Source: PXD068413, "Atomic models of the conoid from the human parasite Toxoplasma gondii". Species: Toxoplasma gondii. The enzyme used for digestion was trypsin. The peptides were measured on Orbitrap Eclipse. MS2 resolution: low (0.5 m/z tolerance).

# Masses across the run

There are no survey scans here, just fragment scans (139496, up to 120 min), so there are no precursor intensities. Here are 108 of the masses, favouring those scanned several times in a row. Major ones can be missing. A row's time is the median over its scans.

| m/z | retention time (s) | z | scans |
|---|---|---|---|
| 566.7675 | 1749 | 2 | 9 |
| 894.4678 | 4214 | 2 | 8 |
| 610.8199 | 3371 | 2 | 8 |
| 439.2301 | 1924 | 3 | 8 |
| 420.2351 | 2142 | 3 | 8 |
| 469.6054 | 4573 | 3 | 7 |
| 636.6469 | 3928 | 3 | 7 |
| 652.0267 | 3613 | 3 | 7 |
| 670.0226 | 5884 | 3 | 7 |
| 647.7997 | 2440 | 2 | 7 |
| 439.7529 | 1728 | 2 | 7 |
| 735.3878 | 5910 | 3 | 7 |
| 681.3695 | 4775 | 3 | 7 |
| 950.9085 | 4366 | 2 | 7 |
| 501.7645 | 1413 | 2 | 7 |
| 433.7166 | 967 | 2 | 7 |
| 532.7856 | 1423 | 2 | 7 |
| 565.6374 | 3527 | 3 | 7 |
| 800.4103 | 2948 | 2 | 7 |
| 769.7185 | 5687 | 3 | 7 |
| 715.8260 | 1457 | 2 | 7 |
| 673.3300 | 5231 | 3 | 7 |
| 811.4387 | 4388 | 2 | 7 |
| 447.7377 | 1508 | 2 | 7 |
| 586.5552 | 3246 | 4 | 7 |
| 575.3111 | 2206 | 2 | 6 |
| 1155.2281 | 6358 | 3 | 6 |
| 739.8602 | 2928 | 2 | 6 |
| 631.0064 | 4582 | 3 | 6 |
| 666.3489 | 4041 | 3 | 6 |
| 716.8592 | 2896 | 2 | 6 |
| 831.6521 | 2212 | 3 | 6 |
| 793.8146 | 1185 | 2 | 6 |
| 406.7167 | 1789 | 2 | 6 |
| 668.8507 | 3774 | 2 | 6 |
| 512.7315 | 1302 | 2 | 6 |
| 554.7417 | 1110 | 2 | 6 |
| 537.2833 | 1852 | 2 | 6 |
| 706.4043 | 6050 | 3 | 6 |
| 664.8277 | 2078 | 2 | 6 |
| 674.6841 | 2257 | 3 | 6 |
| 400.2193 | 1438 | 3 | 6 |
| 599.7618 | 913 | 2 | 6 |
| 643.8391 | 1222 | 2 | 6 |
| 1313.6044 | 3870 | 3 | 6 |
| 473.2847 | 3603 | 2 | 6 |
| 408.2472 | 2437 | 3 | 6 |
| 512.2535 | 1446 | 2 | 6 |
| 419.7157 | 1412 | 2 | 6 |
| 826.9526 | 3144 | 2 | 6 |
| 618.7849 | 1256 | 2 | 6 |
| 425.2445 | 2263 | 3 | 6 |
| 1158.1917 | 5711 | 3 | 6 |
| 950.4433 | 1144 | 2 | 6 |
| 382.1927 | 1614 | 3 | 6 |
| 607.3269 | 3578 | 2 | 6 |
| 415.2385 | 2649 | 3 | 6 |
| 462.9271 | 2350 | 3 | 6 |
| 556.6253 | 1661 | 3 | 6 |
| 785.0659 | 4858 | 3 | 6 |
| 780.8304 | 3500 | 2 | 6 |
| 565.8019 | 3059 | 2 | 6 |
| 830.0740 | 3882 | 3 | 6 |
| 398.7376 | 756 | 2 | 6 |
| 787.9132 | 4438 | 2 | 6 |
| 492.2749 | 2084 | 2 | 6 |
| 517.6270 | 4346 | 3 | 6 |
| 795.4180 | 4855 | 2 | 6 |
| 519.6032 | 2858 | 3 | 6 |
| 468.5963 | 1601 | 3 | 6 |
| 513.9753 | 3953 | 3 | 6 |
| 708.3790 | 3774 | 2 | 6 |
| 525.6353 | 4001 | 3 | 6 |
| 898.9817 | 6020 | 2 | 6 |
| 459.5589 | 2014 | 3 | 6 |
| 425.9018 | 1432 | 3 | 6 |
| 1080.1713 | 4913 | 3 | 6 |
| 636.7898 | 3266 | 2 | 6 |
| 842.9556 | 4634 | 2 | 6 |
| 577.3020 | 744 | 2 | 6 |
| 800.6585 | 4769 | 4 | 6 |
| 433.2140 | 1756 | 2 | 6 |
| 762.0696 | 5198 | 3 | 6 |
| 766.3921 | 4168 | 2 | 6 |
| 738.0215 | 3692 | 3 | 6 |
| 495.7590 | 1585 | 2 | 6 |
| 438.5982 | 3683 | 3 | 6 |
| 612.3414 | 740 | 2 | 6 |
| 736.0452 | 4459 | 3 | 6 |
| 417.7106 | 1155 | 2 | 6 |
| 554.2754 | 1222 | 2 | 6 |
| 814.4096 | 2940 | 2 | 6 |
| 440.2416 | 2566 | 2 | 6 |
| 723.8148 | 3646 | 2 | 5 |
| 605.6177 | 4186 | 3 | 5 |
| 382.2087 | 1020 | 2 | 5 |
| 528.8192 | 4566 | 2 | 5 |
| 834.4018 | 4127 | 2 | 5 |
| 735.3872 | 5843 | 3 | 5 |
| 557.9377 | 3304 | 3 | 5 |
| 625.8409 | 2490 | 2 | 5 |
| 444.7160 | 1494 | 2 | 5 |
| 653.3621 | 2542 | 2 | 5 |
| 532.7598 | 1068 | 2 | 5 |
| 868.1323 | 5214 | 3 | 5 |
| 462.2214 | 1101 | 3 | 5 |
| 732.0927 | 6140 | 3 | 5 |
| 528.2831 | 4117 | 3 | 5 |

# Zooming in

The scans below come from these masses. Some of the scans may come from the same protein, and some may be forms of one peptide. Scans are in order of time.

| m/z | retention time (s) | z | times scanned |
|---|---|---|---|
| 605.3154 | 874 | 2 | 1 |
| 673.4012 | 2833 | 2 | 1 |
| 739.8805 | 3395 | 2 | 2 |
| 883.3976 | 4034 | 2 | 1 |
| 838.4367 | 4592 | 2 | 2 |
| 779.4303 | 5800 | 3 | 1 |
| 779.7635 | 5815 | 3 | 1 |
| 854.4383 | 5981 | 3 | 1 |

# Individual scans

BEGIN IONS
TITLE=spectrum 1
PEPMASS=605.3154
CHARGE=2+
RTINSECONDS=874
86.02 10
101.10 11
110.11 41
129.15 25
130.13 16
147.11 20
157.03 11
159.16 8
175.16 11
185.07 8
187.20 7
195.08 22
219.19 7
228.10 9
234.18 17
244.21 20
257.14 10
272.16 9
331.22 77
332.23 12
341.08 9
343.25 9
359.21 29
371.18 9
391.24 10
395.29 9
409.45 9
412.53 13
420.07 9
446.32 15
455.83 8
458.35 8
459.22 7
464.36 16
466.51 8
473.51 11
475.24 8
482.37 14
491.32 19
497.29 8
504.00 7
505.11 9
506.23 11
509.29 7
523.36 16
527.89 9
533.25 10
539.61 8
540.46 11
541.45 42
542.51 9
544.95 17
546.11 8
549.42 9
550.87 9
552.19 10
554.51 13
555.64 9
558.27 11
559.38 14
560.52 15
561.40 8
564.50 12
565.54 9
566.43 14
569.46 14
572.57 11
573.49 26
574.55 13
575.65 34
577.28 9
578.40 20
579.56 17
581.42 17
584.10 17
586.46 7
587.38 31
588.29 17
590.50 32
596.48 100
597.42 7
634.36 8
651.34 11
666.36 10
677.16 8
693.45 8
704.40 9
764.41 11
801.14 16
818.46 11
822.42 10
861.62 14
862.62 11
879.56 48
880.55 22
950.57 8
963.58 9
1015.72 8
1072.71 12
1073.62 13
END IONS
Best match: HGTVQQLDPSK, 0.99
From: O-acyltransferase (TGME49_232730, A0A125YHI8)
Peak labels: 147.11 y1+, 234.18 y2+, 331.22 y3+, 446.32 y4+, 559.38 y5+, 1015.72 y9+, 1072.71 y10+, 195.08 b2+, 395.29 b4+, 523.36 b5+, 651.34 b6+, 764.41 b7+, 879.56 b8+, 129.15 y1-H2O+, 506.23 b5-NH3+, 634.36 b6-NH3+, 596.48 p-H2O++, 86.02 imm. L/I, 880.55 b8+ M+1

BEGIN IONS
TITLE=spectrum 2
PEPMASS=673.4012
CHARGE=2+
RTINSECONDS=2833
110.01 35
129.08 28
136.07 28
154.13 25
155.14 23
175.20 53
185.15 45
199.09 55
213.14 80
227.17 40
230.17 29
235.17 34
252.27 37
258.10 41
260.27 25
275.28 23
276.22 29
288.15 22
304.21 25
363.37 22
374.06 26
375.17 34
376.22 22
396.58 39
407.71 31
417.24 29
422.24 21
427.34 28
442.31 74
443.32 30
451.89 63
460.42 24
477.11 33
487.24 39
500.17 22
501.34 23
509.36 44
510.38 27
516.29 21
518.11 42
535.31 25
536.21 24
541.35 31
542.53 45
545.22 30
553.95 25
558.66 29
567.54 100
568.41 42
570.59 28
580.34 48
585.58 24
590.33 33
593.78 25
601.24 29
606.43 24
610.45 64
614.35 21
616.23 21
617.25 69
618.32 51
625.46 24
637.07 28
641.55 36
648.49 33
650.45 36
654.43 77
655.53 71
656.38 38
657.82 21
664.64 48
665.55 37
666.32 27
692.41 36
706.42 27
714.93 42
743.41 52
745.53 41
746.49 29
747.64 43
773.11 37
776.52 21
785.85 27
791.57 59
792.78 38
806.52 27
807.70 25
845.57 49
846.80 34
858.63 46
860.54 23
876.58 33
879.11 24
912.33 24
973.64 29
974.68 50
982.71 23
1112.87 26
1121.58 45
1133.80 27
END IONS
Best match: IVVDQHIVPVAR, 0.99
From: O-acyltransferase (TGME49_232730, A0A125YHI8)
Peak labels: 175.20 y1+, 442.31 y4+, 541.35 y5+, 654.43 y6+, 791.57 y7+, 396.58 y7++, 460.42 y8++, 518.11 y9++, 1133.80 y10+, 567.54 y10++, 213.14 b2+, 427.34 b4+, 692.41 b6+, 185.15 a2+, 973.64 a9+, 664.64 p-H2O++, 110.01 imm. H, 443.32 y4+ M+1

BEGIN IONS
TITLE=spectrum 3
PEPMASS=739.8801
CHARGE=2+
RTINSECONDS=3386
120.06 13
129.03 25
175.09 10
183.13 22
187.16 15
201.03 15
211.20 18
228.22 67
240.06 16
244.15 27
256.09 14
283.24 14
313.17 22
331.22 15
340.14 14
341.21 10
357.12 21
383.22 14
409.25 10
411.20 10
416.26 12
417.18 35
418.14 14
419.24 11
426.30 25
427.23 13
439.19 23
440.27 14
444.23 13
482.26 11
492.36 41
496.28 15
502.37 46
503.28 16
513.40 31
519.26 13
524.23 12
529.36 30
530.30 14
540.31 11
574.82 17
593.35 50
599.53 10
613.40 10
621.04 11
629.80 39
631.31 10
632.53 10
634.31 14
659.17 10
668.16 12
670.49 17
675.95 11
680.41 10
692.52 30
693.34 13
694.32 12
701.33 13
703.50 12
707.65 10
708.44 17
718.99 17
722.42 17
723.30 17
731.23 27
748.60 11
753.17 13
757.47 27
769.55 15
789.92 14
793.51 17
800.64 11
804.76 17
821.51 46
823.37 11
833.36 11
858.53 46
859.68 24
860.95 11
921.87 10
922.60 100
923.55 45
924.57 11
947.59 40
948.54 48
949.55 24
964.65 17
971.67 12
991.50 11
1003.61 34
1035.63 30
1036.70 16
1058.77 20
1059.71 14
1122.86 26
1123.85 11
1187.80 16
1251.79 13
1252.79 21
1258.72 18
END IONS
Best match: LNESLTEVTGIM[+15.9949]R, 0.99
From: Synaptobrevin family protein (TGME49_270070, S8F4J7)
Peak labels: 175.09 y1+, 492.36 y4+, 593.35 y5+, 692.52 y6+, 821.51 y7+, 922.60 y8+, 1035.63 y9+, 1251.79 y11+, 228.22 b2+, 357.12 b3+, 444.23 b4+, 211.20 b2-NH3+, 340.14 b3-NH3+, 426.30 b4-H2O+, 540.31 b5-NH3+, 769.55 b7-H2O+, 416.26 a4+, 529.36 a5+, 731.23 p-H2O++, 693.34 y6+ M+1, 923.55 y8+ M+1, 1036.70 y9+ M+1

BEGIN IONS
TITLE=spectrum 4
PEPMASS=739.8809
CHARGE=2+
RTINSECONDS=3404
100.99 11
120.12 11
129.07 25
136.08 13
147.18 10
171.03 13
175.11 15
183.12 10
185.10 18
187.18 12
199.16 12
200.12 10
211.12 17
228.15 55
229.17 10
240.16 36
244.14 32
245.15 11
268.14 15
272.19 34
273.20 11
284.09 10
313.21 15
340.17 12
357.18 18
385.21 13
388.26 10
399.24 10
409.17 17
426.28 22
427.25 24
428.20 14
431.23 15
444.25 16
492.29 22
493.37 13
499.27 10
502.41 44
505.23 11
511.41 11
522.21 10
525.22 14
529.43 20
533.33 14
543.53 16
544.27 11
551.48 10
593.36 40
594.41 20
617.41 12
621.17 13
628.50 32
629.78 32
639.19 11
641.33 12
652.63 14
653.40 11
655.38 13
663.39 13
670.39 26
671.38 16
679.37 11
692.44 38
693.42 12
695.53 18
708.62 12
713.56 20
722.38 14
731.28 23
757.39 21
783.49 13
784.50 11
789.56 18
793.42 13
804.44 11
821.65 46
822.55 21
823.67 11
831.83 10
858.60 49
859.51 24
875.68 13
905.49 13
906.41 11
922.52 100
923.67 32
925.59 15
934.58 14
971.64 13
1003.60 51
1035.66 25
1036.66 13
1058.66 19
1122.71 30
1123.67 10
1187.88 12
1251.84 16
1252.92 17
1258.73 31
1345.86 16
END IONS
Same precursor as scan 3 and at about the same time. The peaks in common include that scan's b4+, y1+, y4+, y5+, y6+, y7+, y8+ and y9+.
Best match: LNESLTEVTGIM[+15.9949]R, 0.99
From: Synaptobrevin family protein (TGME49_270070, S8F4J7)
Peak labels: 175.11 y1+, 492.29 y4+, 593.36 y5+, 692.44 y6+, 821.65 y7+, 922.52 y8+, 1035.66 y9+, 1122.71 y10+, 228.15 b2+, 357.18 b3+, 444.25 b4+, 804.44 y7-NH3+, 905.49 y8-NH3+, 211.12 b2-NH3+, 340.17 b3-NH3+, 426.28 b4-H2O+, 427.25 b4-NH3+, 641.33 b6-NH3+, 529.43 a5+, 594.41 y5+ M+1, 693.42 y6+ M+1, 822.55 y7+ M+1, 923.67 y8+ M+1, 1036.66 y9+ M+1, 1123.67 y10+ M+1

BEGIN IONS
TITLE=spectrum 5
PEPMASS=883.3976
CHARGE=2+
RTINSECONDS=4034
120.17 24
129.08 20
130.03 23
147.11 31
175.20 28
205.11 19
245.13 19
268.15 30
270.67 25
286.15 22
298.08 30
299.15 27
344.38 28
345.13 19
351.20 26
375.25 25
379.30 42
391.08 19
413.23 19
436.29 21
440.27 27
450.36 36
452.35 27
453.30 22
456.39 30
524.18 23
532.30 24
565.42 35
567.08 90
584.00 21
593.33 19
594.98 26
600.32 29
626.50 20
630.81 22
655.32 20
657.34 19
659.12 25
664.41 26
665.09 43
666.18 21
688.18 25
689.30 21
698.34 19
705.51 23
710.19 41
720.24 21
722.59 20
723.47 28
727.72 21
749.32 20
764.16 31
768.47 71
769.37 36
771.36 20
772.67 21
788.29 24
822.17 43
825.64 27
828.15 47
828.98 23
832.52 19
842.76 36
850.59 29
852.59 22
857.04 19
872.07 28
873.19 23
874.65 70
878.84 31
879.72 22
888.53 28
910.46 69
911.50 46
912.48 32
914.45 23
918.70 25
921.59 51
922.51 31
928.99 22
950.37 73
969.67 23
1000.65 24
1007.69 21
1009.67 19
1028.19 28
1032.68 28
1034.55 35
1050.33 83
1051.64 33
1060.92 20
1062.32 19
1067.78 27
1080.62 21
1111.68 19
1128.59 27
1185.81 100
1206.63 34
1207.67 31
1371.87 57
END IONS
Best match: EGEDEGVEGSIVDAGFR, 0.99
From: Ubiquitin carboxyl-terminal hydrolase (TGME49_277895, S8G1F0)
Peak labels: 175.20 y1+, 379.30 y3+, 450.36 y4+, 565.42 y5+, 664.41 y6+, 921.59 y9+, 1206.63 y12+, 413.23 b4-H2O+, 698.34 b7-H2O+, 532.30 a5+, 874.65 p-H2O++, 120.17 imm. F, 922.51 y9+ M+1, 1207.67 y12+ M+1

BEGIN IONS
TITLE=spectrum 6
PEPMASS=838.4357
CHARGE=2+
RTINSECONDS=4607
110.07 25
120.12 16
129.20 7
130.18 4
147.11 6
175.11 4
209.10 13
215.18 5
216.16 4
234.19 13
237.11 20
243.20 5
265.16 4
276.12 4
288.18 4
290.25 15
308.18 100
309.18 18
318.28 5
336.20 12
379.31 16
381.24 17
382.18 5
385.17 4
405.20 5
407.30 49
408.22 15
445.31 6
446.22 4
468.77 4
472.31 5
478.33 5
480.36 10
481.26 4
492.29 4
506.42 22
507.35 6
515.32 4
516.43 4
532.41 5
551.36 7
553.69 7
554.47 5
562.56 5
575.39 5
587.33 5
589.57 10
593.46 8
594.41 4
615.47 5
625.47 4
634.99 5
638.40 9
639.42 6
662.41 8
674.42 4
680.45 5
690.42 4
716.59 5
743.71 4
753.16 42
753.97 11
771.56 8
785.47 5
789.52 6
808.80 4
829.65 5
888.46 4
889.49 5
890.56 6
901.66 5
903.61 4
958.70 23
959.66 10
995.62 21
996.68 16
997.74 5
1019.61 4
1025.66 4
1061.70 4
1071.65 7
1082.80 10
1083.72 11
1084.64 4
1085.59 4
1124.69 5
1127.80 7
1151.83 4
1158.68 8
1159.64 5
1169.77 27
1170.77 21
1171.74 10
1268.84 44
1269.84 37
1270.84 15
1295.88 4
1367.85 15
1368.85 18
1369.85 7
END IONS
Best match: EIFQSLGGQEDALIR, 0.90
From: Ubiquitin carboxyl-terminal hydrolase (TGME49_277895, S8G1F0)
Peak labels: 175.11 y1+, 288.18 y2+, 472.31 y4+, 958.70 y9+, 1158.68 y11+, 243.20 b2+, 215.18 a2+, 690.42 a6+, 120.12 imm. F, 959.66 y9+ M+1, 1159.64 y11+ M+1

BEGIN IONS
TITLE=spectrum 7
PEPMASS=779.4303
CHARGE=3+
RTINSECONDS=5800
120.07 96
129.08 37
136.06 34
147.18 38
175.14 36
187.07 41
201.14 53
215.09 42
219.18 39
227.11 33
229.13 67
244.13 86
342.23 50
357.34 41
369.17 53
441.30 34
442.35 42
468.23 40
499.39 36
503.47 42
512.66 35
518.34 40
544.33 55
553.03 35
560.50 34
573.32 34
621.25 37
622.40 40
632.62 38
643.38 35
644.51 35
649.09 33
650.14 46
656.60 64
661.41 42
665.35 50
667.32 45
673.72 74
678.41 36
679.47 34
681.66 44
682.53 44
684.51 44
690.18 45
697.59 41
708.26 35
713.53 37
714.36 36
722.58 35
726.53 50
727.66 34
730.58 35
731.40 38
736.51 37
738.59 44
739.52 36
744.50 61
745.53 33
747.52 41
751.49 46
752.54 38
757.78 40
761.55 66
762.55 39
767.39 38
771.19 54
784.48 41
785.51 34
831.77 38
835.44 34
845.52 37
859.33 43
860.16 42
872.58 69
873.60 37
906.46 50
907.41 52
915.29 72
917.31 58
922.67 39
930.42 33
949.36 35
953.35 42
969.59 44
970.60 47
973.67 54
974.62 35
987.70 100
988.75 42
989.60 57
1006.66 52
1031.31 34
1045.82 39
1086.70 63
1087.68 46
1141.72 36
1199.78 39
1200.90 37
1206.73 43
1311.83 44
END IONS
Best match: VELVNDGPVTILVDSTQAQLPK, 0.99
From: D-aminoacyl-tRNA deacylase (TGME49_218810, S8EUL6)
Peak labels: 147.18 y1+, 244.13 y2+, 357.34 y3+, 684.51 y6+, 872.58 y8+, 987.70 y9+, 1086.70 y10+, 1199.78 y11+, 229.13 b2+, 342.23 b3+, 441.30 b4+, 201.14 a2+, 873.60 y8+ M+1, 988.75 y9+ M+1, 1087.68 y10+ M+1

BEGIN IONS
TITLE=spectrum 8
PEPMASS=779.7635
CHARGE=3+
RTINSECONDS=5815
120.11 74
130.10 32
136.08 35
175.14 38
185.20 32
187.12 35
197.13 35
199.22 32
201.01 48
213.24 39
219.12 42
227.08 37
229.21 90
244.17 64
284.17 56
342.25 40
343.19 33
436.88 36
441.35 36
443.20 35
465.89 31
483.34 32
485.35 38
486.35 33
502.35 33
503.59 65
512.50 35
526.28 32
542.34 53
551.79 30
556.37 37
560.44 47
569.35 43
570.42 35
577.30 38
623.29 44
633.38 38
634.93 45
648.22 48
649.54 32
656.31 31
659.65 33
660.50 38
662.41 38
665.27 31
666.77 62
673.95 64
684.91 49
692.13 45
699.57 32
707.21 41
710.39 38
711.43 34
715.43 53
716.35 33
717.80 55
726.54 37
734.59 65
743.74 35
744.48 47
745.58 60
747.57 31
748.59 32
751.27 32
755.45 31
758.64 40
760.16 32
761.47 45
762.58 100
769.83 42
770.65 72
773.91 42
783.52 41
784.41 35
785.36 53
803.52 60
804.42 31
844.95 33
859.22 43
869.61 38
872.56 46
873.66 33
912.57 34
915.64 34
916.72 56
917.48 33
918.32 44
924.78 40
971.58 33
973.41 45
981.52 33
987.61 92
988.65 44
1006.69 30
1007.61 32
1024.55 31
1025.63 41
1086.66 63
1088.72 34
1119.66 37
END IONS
Best match: VELVNDGPVTILVDSTQAQLPK with an M+1 precursor, 0.99
From: D-aminoacyl-tRNA deacylase (TGME49_218810, S8EUL6)
Peak labels: 244.17 y2+, 485.35 y4+, 556.37 y5+, 872.56 y8+, 987.61 y9+, 1086.66 y10+, 229.21 b2+, 342.25 b3+, 441.35 b4+, 1024.55 b10+, 569.35 b11++, 873.66 y8+ M+1, 988.65 y9+ M+1

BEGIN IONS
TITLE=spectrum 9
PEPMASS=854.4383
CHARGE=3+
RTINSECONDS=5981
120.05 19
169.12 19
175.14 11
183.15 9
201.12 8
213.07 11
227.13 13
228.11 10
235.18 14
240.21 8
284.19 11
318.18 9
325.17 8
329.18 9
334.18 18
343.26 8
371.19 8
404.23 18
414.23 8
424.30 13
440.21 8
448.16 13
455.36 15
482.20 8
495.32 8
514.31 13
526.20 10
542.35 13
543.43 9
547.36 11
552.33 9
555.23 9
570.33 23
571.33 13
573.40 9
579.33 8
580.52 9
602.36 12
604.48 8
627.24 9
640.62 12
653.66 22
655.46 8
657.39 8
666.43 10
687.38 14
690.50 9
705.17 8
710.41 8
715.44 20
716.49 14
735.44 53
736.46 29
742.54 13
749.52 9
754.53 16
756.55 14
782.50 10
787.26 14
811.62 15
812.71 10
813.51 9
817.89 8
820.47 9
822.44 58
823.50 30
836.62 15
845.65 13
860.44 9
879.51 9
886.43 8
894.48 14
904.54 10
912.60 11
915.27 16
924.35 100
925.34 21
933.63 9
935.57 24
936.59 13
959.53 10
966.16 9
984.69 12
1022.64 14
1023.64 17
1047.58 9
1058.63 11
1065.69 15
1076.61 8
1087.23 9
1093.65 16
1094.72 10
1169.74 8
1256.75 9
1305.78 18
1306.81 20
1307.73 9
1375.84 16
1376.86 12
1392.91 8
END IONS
Best match: FSAGLPAAPPLFSPDASLSPSFSAAR, 0.99
From: Ubiquitin carboxyl-terminal hydrolase (TGME49_277895, S8G1F0)
Peak labels: 175.14 y1+, 404.23 y4+, 735.44 y7+, 822.44 y8+, 935.57 y9+, 1093.65 y11+, 547.36 y11++, 1305.78 y13+, 653.66 y13++, 924.35 y18++, 959.53 y19++, 235.18 b2+, 573.40 b6+, 715.44 b8+, 1169.74 b12+, 1256.75 b13+, 1076.61 y11-NH3+, 1022.64 b11+ or y10+, 736.46 y7+ M+1, 823.50 y8+ M+1, 936.59 y9+ M+1, 1094.72 y11+ M+1

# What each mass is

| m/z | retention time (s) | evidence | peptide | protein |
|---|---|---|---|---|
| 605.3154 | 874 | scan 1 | HGTVQQLDPSK | O-acyltransferase (A0A125YHI8) |
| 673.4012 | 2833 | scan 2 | IVVDQHIVPVAR | O-acyltransferase (A0A125YHI8) |
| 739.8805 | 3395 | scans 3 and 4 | LNESLTEVTGIM[+15.9949]R | Synaptobrevin family protein (S8F4J7) |
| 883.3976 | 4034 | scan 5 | EGEDEGVEGSIVDAGFR | Ubiquitin carboxyl-terminal hydrolase (S8G1F0) |
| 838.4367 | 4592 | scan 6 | EIFQSLGGQEDALIR | Ubiquitin carboxyl-terminal hydrolase (S8G1F0) |
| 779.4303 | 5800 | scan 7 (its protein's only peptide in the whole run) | VELVNDGPVTILVDSTQAQLPK | D-aminoacyl-tRNA deacylase (S8EUL6) (rests on one peptide) |
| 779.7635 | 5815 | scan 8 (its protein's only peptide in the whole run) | VELVNDGPVTILVDSTQAQLPK with an M+1 precursor | D-aminoacyl-tRNA deacylase (S8EUL6) (rests on one peptide) |
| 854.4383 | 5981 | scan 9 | FSAGLPAAPPLFSPDASLSPSFSAAR | Ubiquitin carboxyl-terminal hydrolase (S8G1F0) |

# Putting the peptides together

- Scans 1 and 2: 2 peptides of O-acyltransferase (TGME49_232730, A0A125YHI8). These scans cover residues 329-340 and 526-536 of its 540 residues.
- Scans 5, 6 and 9: 3 peptides of Ubiquitin carboxyl-terminal hydrolase (TGME49_277895, S8G1F0). These scans cover residues 747-763, 2619-2644 and 2808-2822 of its 3113 residues.